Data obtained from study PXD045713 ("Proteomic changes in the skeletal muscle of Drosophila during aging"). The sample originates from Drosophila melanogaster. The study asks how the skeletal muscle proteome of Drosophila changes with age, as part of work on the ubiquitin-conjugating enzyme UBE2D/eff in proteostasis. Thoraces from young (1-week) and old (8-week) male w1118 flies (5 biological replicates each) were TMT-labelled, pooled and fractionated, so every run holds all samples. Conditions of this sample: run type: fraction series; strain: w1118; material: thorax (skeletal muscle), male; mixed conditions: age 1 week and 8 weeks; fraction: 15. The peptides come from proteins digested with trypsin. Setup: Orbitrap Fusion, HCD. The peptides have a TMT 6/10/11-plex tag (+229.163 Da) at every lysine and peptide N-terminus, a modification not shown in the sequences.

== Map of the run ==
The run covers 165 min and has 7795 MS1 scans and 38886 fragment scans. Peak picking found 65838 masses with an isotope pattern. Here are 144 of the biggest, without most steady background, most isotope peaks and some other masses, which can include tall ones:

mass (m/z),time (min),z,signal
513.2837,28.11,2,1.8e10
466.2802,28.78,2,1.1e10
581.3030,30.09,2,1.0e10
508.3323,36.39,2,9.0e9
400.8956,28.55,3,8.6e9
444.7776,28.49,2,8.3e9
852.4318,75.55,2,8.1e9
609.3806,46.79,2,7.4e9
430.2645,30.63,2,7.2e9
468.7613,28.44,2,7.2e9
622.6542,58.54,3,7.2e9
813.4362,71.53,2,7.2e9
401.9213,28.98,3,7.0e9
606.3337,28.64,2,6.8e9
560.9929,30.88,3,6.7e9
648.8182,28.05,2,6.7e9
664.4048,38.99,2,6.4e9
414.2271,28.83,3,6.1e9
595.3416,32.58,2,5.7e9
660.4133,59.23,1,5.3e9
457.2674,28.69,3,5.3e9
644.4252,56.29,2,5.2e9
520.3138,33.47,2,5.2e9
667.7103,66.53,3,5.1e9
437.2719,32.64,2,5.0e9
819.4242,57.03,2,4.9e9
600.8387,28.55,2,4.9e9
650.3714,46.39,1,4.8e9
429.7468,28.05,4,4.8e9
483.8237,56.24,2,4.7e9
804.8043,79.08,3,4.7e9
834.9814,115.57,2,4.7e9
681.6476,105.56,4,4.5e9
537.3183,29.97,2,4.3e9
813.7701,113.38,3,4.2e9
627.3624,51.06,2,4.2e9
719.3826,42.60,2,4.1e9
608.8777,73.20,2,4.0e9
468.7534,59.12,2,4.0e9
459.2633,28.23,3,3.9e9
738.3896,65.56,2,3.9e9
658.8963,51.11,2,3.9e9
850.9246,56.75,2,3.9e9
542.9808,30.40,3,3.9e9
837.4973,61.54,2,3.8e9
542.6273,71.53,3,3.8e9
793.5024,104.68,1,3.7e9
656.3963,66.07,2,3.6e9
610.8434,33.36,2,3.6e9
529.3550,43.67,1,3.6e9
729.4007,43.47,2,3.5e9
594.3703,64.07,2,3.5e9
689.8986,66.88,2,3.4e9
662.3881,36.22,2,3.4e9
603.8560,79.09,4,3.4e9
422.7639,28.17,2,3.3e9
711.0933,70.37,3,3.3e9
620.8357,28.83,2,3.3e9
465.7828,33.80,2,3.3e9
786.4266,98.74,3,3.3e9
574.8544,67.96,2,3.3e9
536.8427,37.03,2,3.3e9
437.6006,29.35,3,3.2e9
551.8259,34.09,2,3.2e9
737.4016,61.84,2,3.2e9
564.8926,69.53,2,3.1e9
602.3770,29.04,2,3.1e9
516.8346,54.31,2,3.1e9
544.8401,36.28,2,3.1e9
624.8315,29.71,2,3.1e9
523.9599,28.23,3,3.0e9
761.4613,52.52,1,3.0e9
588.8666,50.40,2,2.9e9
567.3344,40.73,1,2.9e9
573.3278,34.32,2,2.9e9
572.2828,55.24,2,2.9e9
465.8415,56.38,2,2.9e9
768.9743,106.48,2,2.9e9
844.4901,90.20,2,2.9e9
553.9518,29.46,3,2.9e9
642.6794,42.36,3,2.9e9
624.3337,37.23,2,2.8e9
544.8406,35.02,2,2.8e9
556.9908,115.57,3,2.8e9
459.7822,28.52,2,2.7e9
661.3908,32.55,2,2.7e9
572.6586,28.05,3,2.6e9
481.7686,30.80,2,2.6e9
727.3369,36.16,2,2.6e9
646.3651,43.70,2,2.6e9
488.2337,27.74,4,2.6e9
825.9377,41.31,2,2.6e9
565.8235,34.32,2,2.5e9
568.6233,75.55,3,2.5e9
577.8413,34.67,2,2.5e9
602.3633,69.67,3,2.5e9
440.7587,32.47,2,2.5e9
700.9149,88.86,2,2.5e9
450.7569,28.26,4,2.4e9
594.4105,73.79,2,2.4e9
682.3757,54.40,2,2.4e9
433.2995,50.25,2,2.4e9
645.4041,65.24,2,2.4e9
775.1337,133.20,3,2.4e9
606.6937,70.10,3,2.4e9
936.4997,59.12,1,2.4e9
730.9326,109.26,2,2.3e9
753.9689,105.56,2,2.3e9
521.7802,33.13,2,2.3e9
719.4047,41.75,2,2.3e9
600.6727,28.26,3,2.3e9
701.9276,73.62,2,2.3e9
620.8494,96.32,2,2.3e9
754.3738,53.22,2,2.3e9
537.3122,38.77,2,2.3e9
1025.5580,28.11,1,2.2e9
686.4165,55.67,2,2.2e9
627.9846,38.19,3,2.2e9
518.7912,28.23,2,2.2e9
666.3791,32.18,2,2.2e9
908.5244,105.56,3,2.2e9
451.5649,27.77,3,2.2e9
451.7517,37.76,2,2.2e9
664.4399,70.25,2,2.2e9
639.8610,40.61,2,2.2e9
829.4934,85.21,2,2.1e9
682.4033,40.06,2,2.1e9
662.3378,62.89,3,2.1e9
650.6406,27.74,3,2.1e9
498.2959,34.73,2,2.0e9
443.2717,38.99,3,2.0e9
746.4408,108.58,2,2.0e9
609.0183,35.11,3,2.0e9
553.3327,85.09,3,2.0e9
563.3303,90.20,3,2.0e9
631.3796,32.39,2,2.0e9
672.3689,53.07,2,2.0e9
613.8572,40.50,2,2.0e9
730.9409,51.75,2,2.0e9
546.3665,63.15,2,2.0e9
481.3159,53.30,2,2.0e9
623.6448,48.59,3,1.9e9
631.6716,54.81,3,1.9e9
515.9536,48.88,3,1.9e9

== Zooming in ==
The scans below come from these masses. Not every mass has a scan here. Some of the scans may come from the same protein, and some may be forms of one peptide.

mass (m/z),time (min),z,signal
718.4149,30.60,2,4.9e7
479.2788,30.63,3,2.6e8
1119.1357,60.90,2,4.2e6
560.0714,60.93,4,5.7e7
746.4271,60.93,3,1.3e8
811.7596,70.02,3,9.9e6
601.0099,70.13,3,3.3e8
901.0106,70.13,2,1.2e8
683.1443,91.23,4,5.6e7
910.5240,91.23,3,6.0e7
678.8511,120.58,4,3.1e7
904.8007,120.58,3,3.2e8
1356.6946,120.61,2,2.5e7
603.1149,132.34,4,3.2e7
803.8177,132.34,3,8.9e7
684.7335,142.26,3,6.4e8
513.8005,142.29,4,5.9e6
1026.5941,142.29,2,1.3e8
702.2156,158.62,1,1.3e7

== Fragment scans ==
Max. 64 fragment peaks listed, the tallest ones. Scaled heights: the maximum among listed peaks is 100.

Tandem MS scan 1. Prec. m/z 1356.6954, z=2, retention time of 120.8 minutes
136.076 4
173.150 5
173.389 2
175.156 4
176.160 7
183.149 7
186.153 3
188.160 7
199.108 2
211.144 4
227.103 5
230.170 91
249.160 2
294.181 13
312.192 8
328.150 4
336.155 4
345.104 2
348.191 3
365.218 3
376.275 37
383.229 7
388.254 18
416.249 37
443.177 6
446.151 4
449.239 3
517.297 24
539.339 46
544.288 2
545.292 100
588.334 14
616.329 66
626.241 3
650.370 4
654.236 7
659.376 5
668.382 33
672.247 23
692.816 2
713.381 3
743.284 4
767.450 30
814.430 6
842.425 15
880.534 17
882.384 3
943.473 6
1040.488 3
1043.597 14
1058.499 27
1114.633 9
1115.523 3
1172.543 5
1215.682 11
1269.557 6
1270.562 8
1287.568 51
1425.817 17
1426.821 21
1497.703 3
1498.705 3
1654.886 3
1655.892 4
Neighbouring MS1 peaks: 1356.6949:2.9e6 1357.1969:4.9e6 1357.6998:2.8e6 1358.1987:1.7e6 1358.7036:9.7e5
Matched peaks:
545.292,b2
230.170,whole tag
616.329,b3
1287.568,b10
539.339,y2
376.275,y1
416.249,b1
668.382,y3
767.450,y4
1058.499,b7
517.297,a2
1426.821,y10 iso1
388.254,a1
880.534,y5
1425.817,y10
842.425,b5
588.334,a3
1043.597,y6
294.181,internal PIT-H2O
1215.682,y8
1114.633,y7
312.192,internal PIT
1270.562,b10-H2O iso1
383.229,internal PITA
183.149,internal PI-CO
443.177,internal PETD
943.473,b6
814.430,a5
1269.557,b10-H2O
227.103,internal PE
659.376,internal PITAYI
1172.543,b9
211.144,internal PI
650.370,y3-H2O
136.076,imm Y
336.155,internal TAY
1655.892,y13 iso1
328.150,internal PET
449.239,internal ITAY
713.381,b4
1498.705,b12 iso1
1654.886,y13
1497.703,b12
1040.488,b7-H2O
1115.523,b8
348.191,internal AYI
199.108,internal PE-CO
345.104,internal DGGD
Potential peptides:
1. WEAPETDGGDPITAYIVEYK (99%)
Source protein: Bent, isoform F (bt, D1YSG0)

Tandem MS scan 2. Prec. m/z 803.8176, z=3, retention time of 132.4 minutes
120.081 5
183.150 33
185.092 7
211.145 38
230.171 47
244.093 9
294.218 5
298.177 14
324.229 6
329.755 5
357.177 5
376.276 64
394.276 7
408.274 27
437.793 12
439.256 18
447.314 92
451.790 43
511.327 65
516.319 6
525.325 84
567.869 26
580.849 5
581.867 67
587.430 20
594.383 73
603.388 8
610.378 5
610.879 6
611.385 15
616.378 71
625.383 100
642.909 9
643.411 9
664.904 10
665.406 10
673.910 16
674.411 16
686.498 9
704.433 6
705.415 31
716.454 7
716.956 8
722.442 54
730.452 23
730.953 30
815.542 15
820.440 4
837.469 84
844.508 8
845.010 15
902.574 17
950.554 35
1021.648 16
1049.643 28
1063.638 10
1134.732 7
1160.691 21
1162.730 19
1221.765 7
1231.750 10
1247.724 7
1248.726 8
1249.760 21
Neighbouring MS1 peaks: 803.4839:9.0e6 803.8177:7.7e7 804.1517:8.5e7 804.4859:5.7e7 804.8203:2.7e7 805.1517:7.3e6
Matched peaks:
625.383,b7++
447.314,y2
837.469,y5
525.325,b5++
594.383,y3
616.378,b7-H2O++
581.867,b6++
376.276,y1
722.442,y4
230.171,whole tag
451.790,b4++
211.145,internal PL
950.554,y6
183.150,internal PL-CO
705.415,y4-NH3
730.953,b9++ iso1
1049.643,b5
408.274,b3++
730.452,b9++
1249.760,b7
1160.691,y8
587.430,b1
1162.730,b6
439.256,internal PLID
902.574,b4
1021.648,a5
674.411,b8++ iso1
673.910,b8++
815.542,b3
845.010,b11++ iso1
298.177,internal LSP
665.406,b8-H2O++ iso1
1231.750,b7-H2O
1063.638,y7
664.904,b8-H2O++
686.498,b2
244.093,internal DQ
844.508,b11++
1248.726,y9 iso1
1247.724,y9
1221.765,a7
1134.732,a6
185.092,internal SP
516.319,b5-H2O++
324.229,internal PLI
704.433,y4-H2O
120.081,imm F
580.849,y8++
294.218,b1++
357.177,internal IDQ
820.440,y5-NH3
Potential peptides:
1. KVESFLSPLIDQFAK (99%)
Source protein: Bent, isoform F (bt, D1YSG0)

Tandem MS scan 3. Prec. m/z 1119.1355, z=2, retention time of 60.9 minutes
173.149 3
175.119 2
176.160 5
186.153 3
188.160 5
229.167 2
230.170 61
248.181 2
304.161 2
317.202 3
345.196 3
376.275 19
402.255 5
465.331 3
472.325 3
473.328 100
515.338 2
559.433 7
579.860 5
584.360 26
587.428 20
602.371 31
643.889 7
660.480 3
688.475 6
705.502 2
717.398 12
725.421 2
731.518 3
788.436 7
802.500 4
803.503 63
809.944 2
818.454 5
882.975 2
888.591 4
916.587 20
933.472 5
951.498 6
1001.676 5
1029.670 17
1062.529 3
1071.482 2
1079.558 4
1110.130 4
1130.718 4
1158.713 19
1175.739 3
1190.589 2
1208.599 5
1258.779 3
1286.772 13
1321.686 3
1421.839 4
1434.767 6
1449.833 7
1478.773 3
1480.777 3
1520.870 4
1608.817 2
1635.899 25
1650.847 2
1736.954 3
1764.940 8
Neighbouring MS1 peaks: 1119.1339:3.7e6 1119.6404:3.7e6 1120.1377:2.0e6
Matched peaks:
473.328,y2
803.503,b3
230.170,whole tag
602.371,y3
584.360,y3-H2O
1635.899,b10
916.587,b4
587.428,b1
1158.713,b6
376.275,y1
1029.670,b5
1286.772,b7
717.398,y4
1764.940,b11
559.433,a1
643.889,b7++
788.436,y5
1449.833,b8
688.475,b2
951.498,y6
1434.767,y10
1208.599,y8
579.860,b6++
818.454,b10++
1001.676,a5
1130.718,a6
1520.870,b9
1110.130,precursor-H2O++
1079.558,y7
888.591,a4
1421.839,a8
1258.779,a7
1736.954,a11
660.480,a2
1321.686,y9
1062.529,y7-NH3
725.421,b8++
882.975,b11++
1650.847,y12
809.944,b10-NH3++
1190.589,y8-H2O
Potential peptides:
1. KTDIIEQYADEPK (99%)
Source protein: Bent, isoform F (bt, D1YSG0)

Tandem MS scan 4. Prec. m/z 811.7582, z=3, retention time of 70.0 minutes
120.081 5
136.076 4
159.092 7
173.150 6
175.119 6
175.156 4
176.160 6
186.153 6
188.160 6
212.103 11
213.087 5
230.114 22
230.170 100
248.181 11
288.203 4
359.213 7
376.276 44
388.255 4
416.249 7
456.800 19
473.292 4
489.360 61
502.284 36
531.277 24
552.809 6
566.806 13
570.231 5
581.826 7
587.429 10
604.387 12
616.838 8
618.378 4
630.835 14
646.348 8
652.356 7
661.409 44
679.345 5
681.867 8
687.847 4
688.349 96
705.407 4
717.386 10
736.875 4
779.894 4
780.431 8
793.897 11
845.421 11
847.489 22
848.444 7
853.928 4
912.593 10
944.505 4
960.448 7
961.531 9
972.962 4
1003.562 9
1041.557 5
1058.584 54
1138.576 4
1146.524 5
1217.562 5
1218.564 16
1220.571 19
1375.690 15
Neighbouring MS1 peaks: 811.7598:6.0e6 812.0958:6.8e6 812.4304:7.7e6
Matched peaks:
230.170,whole tag
688.349,b7++
489.360,y2
1058.584,y7
376.276,y1
661.409,y4
502.284,b4++
531.277,b2
847.489,y5
1375.690,b7
630.835,b6++
566.806,b5++
604.387,y3
793.897,b9++
212.103,internal PN
961.531,y6
1003.562,b4
416.249,b1
159.092,imm W
213.087,internal DP
679.345,b7-H2O++
570.231,internal PNWGD
1041.557,y7-NH3
388.255,a1
972.962,b12++
473.292,internal DK
736.875,b8++
944.505,y6-NH3
Potential peptides:
1. WDKDEQDPNWGDLK (99%)
Source protein: Bent, isoform F (bt, D1YSG0)

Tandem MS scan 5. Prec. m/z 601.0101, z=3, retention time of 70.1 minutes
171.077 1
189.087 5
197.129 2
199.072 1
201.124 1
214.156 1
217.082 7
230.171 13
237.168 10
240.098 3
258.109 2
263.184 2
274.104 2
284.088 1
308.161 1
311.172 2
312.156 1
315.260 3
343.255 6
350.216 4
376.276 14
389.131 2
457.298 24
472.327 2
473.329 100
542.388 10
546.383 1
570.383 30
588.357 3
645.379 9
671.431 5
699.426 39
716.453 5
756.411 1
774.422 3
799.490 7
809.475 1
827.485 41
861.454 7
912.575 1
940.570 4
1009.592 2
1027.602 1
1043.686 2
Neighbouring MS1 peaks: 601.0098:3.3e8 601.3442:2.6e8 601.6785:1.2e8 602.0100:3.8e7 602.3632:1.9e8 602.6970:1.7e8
Matched peaks:
473.329,y2
827.485,b5
699.426,b4
570.383,b3
457.298,b2
376.276,y1
230.171,whole tag
237.168,y2++
542.388,a3
645.379,y4
799.490,a5
861.454,y6
217.082,internal SE
343.255,b1
189.087,internal SE-CO
671.431,a4
940.570,b6
774.422,y5
588.357,y3
240.098,internal EQ-H2O
315.260,a1
389.131,internal SEGD
274.104,internal SEG
1009.592,b7-H2O
258.109,internal EQ
199.072,internal SE-H2O
912.575,a6
1027.602,b7
756.411,y5-H2O
201.124,internal IS
809.475,b5-H2O
Potential peptides:
1. INIEQISEGDPK (99%)
Source protein: Bent, isoform F (bt, D1YSG0)

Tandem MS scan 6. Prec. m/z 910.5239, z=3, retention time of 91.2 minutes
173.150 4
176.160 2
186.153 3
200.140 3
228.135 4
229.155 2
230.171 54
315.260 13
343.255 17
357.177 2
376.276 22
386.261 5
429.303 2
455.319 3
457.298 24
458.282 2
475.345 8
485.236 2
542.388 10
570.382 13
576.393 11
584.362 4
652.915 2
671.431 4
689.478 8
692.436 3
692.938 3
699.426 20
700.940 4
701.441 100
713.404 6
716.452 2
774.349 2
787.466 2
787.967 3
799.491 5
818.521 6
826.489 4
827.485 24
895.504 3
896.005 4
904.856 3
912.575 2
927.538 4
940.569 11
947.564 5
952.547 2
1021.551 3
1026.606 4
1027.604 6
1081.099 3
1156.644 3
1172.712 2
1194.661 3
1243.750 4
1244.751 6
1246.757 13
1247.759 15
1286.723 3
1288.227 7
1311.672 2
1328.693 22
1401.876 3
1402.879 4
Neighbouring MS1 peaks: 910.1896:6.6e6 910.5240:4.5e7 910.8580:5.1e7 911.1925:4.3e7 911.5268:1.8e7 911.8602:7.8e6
Relative to scan 5, this peptide measures about 928.54 Da heavier. Recurring here: scan 5's b1, b2, b3, b4, b5, b6, b7 and y1. Shifted by that mass, divided by the ion's charge: scan 5's y2 to 1401.876 (y8 here), y2++ to 701.441 (y8++ here).
Matched peaks:
701.441,y8++
230.171,whole tag
827.485,b5
457.298,b2
376.276,y1
1328.693,b10
699.426,b4
343.255,b1
315.260,a1
570.382,b3
940.569,b6
576.393,y3
542.388,a3
689.478,y4
475.345,y2
1027.604,b7
818.521,y5
713.404,internal PKEE
947.564,y6
799.491,a5
826.489,internal PKEEL
896.005,y12++ iso1
927.538,internal PKEELT
671.431,a4
1402.879,y8 iso1
584.362,internal PKE
228.135,internal NI
1401.876,y8
1156.644,b8
904.856,precursor-NH3+++
787.967,y10++ iso1
692.938,y8-H2O++ iso1
455.319,internal PK
200.140,internal NI-CO
692.436,y8-H2O++
895.504,y12++
1311.672,b10-NH3
429.303,a2
787.466,y10++
912.575,a6
485.236,internal NIEQ
652.915,y7++
357.177,internal NIE
Potential peptides:
1. INIEQISEGDPKEELTVK (99%)
Source protein: Bent, isoform F (bt, D1YSG0)

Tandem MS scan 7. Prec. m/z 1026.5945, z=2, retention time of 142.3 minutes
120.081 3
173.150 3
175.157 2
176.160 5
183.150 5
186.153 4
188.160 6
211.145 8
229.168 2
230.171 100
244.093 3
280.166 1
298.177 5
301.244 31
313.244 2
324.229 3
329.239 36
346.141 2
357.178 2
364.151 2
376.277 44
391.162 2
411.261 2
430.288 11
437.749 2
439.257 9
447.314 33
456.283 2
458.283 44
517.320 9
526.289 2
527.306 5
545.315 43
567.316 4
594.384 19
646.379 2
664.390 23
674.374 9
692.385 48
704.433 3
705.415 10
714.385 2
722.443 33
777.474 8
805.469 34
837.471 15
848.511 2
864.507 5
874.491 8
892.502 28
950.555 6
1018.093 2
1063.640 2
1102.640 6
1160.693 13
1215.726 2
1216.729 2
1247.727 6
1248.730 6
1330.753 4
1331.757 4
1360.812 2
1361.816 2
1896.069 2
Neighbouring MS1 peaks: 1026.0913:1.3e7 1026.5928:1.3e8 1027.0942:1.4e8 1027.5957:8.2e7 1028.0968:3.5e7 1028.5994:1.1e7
Against scan 2, the neutral mass is about 357.26 Da lighter. Shared peaks include scan 2's y2, y3, y4, y5, y6, y7, y8 and y9. Moved by the same mass: that scan's b2 to 329.239 (b1 here), b3 to 458.283 (b2 here), b4 to 545.315 (b3 here), b5 to 692.385 (b4 here), b6 to 805.469 (b5 here).
Matched peaks:
230.171,whole tag
692.385,b4
376.277,y1
458.283,b2
545.315,b3
329.239,b1
805.469,b5
447.314,y2
722.443,y4
301.244,a1
892.502,b6
664.390,a4
594.384,y3
837.471,y5
1160.693,y8
430.288,a2
705.415,y4-NH3
517.320,a3
439.257,internal PLID
674.374,b4-H2O
874.491,b6-H2O
211.145,internal PL
777.474,a5
1248.730,y9 iso1
950.555,y6
1247.727,y9
1102.640,b8
183.150,internal PL-CO
298.177,internal LSP
527.306,b3-H2O
864.507,a6
1331.757,b10 iso1
1330.753,b10
567.316,internal PLIDQ
324.229,internal PLI
704.433,y4-H2O
244.093,internal DQ
120.081,imm F
411.261,internal LSPL
1018.093,precursor-NH3++
1361.816,y10 iso1
1216.729,b9 iso1
346.141,internal ESF-H2O
357.178,internal IDQ
391.162,internal DQF
1215.726,b9
1063.640,y7
1360.812,y10
714.385,internal PLIDQF
364.151,internal ESF
280.166,internal LSP-H2O
Potential peptides:
1. VESFLSPLIDQFAK (99%)
Source protein: Bent, isoform F (bt, D1YSG0)

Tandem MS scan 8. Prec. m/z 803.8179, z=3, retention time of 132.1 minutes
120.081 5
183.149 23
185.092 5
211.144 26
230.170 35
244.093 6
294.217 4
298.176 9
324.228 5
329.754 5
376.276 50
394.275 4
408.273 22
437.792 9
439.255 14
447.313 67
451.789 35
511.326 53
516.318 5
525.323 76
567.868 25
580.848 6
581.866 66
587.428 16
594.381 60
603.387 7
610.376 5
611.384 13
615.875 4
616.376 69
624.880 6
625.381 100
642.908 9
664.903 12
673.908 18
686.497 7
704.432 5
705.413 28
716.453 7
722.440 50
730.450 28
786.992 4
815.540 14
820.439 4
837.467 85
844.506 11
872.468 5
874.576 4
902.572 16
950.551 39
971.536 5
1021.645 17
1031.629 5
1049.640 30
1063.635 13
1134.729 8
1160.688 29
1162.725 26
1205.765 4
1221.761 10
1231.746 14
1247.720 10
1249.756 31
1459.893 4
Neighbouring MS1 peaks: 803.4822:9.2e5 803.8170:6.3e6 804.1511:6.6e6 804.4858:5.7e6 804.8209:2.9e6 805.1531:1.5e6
The same precursor as scan 2 and at about the same time. Recurring here: scan 2's y3, y4, y5, y6, y7, y8, y8++ and y9.
Matched peaks:
625.381,b7++
837.467,y5
525.323,b5++
616.376,b7-H2O++
447.313,y2
581.866,b6++
594.381,y3
376.276,y1
722.440,y4
950.551,y6
230.170,whole tag
451.789,b4++
1249.756,b7
1049.640,b5
1160.688,y8
705.413,y4-NH3
730.450,b9++
211.144,internal PL
1162.725,b6
183.149,internal PL-CO
408.273,b3++
673.908,b8++
1021.645,a5
902.572,b4
587.428,b1
439.255,internal PLID
815.540,b3
1231.746,b7-H2O
1063.635,y7
664.903,b8-H2O++
844.506,b11++
1221.761,a7
1247.720,y9
298.176,internal LSP
1134.729,a6
686.497,b2
580.848,y8++
244.093,internal DQ
185.092,internal SP
324.228,internal PLI
516.318,b5-H2O++
1031.629,b5-H2O
704.432,y4-H2O
120.081,imm F
820.439,y5-NH3
294.217,b1++
786.992,b10++
874.576,a4
1459.893,b9
Potential peptides:
1. KVESFLSPLIDQFAK (99%)
Source protein: Bent, isoform F (bt, D1YSG0)

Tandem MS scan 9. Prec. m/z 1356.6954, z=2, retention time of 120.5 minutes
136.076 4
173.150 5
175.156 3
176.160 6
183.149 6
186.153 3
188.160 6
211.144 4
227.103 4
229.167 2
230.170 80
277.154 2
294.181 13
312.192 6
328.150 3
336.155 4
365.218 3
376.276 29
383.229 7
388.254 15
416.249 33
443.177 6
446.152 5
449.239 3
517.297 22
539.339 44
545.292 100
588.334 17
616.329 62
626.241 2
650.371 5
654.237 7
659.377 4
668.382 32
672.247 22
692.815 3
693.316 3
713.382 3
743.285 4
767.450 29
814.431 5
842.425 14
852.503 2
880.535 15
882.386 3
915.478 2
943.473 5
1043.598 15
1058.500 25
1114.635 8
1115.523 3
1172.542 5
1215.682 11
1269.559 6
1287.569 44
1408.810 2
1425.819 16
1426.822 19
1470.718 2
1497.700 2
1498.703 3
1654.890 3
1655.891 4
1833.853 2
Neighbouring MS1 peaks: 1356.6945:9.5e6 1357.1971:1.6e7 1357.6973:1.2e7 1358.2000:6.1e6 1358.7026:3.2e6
Same precursor as scan 1 and at about the same time. Recurring here: scan 1's y3, y4, y5, y6, y7, y8, y10 and y13.
Matched peaks:
545.292,b2
230.170,whole tag
616.329,b3
1287.569,b10
539.339,y2
416.249,b1
668.382,y3
767.450,y4
376.276,y1
1058.500,b7
517.297,a2
1426.822,y10 iso1
588.334,a3
1425.819,y10
388.254,a1
880.535,y5
1043.598,y6
842.425,b5
294.181,internal PIT-H2O
1215.682,y8
1114.635,y7
383.229,internal PITA
312.192,internal PIT
443.177,internal PETD
183.149,internal PI-CO
1269.559,b10-H2O
814.431,a5
943.473,b6
1172.542,b9
650.371,y3-H2O
659.377,internal PITAYI
227.103,internal PE
211.144,internal PI
336.155,internal TAY
1655.891,y13 iso1
136.076,imm Y
1115.523,b8
328.150,internal PET
713.382,b4
1654.890,y13
449.239,internal ITAY
1498.703,b12 iso1
1497.700,b12
915.478,a6
277.154,internal YI
Potential peptides:
1. WEAPETDGGDPITAYIVEYK (99%)
Source protein: Bent, isoform F (bt, D1YSG0)

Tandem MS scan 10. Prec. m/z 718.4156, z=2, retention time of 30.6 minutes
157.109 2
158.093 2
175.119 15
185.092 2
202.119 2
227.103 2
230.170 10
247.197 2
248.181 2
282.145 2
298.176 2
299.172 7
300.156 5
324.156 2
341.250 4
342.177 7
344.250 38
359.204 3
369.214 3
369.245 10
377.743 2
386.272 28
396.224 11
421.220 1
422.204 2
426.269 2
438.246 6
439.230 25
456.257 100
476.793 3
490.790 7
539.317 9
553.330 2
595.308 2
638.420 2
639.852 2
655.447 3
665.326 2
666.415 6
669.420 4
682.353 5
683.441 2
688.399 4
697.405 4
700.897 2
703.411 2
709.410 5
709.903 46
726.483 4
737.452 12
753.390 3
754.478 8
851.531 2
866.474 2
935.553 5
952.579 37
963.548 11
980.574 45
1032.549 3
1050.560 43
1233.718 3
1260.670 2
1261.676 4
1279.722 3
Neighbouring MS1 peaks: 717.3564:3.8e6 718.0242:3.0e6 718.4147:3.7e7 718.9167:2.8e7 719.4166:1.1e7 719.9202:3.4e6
Matched peaks:
456.257,y4
709.903,precursor-NH3++
980.574,b7
1050.560,y10
952.579,a7
386.272,b1
439.230,y4-NH3
175.119,y1
737.452,b5-NH3
963.548,b7-NH3
230.170,whole tag
539.317,b8++
754.478,b5
490.790,b7++
342.177,y3-NH3
438.246,y4-H2O
666.415,b4-NH3
709.410,precursor-H2O++
682.353,y6
726.483,a5
753.390,y7
655.447,a4
359.204,y3
1032.549,y10-H2O
369.214,internal PSLA
426.269,b6++
683.441,b4
227.103,internal PE
324.156,internal PEP
377.743,b5++
553.330,b3-NH3
665.326,y6-NH3
185.092,internal PS
282.145,internal PPS
851.531,b6
866.474,y8
595.308,internal PSLAPE
158.093,y1-NH3
298.176,internal PSL
157.109,y1-H2O
Potential peptides:
1. RPSLAPEPPSR (99%)
Source protein: Bent, isoform F (bt, D1YSG0)

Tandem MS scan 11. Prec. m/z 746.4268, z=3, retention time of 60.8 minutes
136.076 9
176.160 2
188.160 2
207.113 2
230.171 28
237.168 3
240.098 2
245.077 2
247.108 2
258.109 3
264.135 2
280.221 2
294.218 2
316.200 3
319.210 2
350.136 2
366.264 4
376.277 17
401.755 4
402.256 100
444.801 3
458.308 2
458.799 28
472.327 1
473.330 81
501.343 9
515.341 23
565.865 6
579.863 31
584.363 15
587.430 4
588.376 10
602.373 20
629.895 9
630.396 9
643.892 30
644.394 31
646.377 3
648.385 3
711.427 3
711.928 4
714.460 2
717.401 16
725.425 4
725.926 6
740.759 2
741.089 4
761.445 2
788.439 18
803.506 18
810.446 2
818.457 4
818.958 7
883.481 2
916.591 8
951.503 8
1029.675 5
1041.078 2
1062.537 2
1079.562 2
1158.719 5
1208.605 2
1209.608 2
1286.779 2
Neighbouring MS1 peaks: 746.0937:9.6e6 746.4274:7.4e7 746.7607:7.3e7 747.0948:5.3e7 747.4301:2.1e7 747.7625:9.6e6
Same neutral mass as scan 3, in a different charge state and at about the same time. The peaks in common include that scan's y1, y2, y3, y4, y5, y6, y7 and y8.
Matched peaks:
402.256,b3++
473.330,y2
644.394,b7++ iso1
579.863,b6++
643.892,b7++
230.171,whole tag
458.799,b4++
515.341,b5++
602.373,y3
788.439,y5
803.506,b3
376.277,y1
717.401,y4
584.363,y3-H2O
136.076,imm Y
951.503,y6
916.591,b4
818.958,b10++ iso1
725.926,b8++ iso1
1158.719,b6
1029.675,b5
818.457,b10++
725.425,b8++
587.430,b1
741.089,precursor-NH3+++ iso1
237.168,y2++
258.109,internal EQ
350.136,internal YAD
1286.779,b7
240.098,internal EQ-H2O
1209.608,y8 iso1
1062.537,y7-NH3
1079.562,y7
245.077,internal DE
740.759,precursor-NH3+++
1208.605,y8
294.218,b1++
Potential peptides:
1. KTDIIEQYADEPK (99%)
Source protein: Bent, isoform F (bt, D1YSG0)

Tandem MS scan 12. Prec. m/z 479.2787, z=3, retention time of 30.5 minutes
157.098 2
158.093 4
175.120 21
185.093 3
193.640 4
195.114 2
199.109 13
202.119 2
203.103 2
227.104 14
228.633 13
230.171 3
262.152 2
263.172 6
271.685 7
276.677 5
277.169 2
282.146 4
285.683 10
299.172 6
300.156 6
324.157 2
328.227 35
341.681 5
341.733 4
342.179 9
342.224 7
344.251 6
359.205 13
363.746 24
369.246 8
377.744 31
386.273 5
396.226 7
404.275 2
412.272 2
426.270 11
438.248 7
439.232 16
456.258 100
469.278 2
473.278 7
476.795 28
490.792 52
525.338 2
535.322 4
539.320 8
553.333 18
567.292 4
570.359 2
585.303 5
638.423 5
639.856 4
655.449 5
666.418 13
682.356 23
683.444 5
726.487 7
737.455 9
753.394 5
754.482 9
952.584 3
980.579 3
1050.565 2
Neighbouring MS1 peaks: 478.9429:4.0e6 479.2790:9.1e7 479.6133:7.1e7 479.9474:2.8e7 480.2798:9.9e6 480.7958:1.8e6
Same neutral mass as scan 10, at another charge and at about the same time. The peaks in common include that scan's b7++, b8++, y1, y3, y4, y6, y7 and y10.
Matched peaks:
456.258,y4
490.792,b7++
377.744,b5++
682.356,y6
175.120,y1
553.333,b3-NH3
439.232,y4-NH3
227.104,internal PE
228.633,y4++
666.418,b4-NH3
199.109,internal PE-CO
359.205,y3
426.270,b6++
285.683,b3++
737.455,b5-NH3
342.179,y3-NH3
754.482,b5
539.320,b8++
726.487,a5
342.224,b4++
473.278,precursor-H2O+++
438.248,y4-H2O
386.273,b1
585.303,y5
655.449,a4
341.681,y6++
753.394,y7
683.444,b4
276.677,b3-H2O++
193.640,b1++
567.292,y5-H2O
158.093,y1-NH3
282.146,internal PPS
185.093,internal PS
952.584,a7
980.579,b7
230.171,whole tag
1050.565,y10
324.157,internal PEP
277.169,b3-NH3++
195.114,internal PP
262.152,y2
570.359,b3
157.098,internal PS-CO
Potential peptides:
1. RPSLAPEPPSR (99%)
Source protein: Bent, isoform F (bt, D1YSG0)

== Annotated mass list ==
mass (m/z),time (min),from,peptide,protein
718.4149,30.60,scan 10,RPSLAPEPPSR,"Bent, isoform F (D1YSG0)"
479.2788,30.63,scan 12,RPSLAPEPPSR,"Bent, isoform F (D1YSG0)"
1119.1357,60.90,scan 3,KTDIIEQYADEPK,"Bent, isoform F (D1YSG0)"
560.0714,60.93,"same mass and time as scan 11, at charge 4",KTDIIEQYADEPK,"Bent, isoform F (D1YSG0)"
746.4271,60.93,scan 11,KTDIIEQYADEPK,"Bent, isoform F (D1YSG0)"
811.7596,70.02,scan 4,WDKDEQDPNWGDLK,"Bent, isoform F (D1YSG0)"
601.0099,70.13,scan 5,INIEQISEGDPK,"Bent, isoform F (D1YSG0)"
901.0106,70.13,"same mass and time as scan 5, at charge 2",INIEQISEGDPK,"Bent, isoform F (D1YSG0)"
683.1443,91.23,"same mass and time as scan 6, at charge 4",INIEQISEGDPKEELTVK,"Bent, isoform F (D1YSG0)"
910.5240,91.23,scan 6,INIEQISEGDPKEELTVK,"Bent, isoform F (D1YSG0)"
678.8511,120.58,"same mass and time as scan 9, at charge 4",WEAPETDGGDPITAYIVEYK,"Bent, isoform F (D1YSG0)"
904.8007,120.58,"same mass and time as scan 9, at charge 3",WEAPETDGGDPITAYIVEYK,"Bent, isoform F (D1YSG0)"
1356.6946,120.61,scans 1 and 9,WEAPETDGGDPITAYIVEYK,"Bent, isoform F (D1YSG0)"
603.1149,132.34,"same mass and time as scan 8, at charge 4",KVESFLSPLIDQFAK,"Bent, isoform F (D1YSG0)"
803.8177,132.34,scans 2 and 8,KVESFLSPLIDQFAK,"Bent, isoform F (D1YSG0)"
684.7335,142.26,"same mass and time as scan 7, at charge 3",VESFLSPLIDQFAK,"Bent, isoform F (D1YSG0)"
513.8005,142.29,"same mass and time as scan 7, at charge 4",VESFLSPLIDQFAK,"Bent, isoform F (D1YSG0)"
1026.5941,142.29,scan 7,VESFLSPLIDQFAK,"Bent, isoform F (D1YSG0)"
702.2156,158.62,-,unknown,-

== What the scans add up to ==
- Scans 1, 2, 3, 4, 5, 6, 7, 8, 9, 10, 11 and 12: 8 peptides of Bent, isoform F (bt, D1YSG0). These scans cover residues 882-899, 1191-1203, 1407-1417, 1608-1621, 1636-1650 and 2223-2242 of its 8933 residues.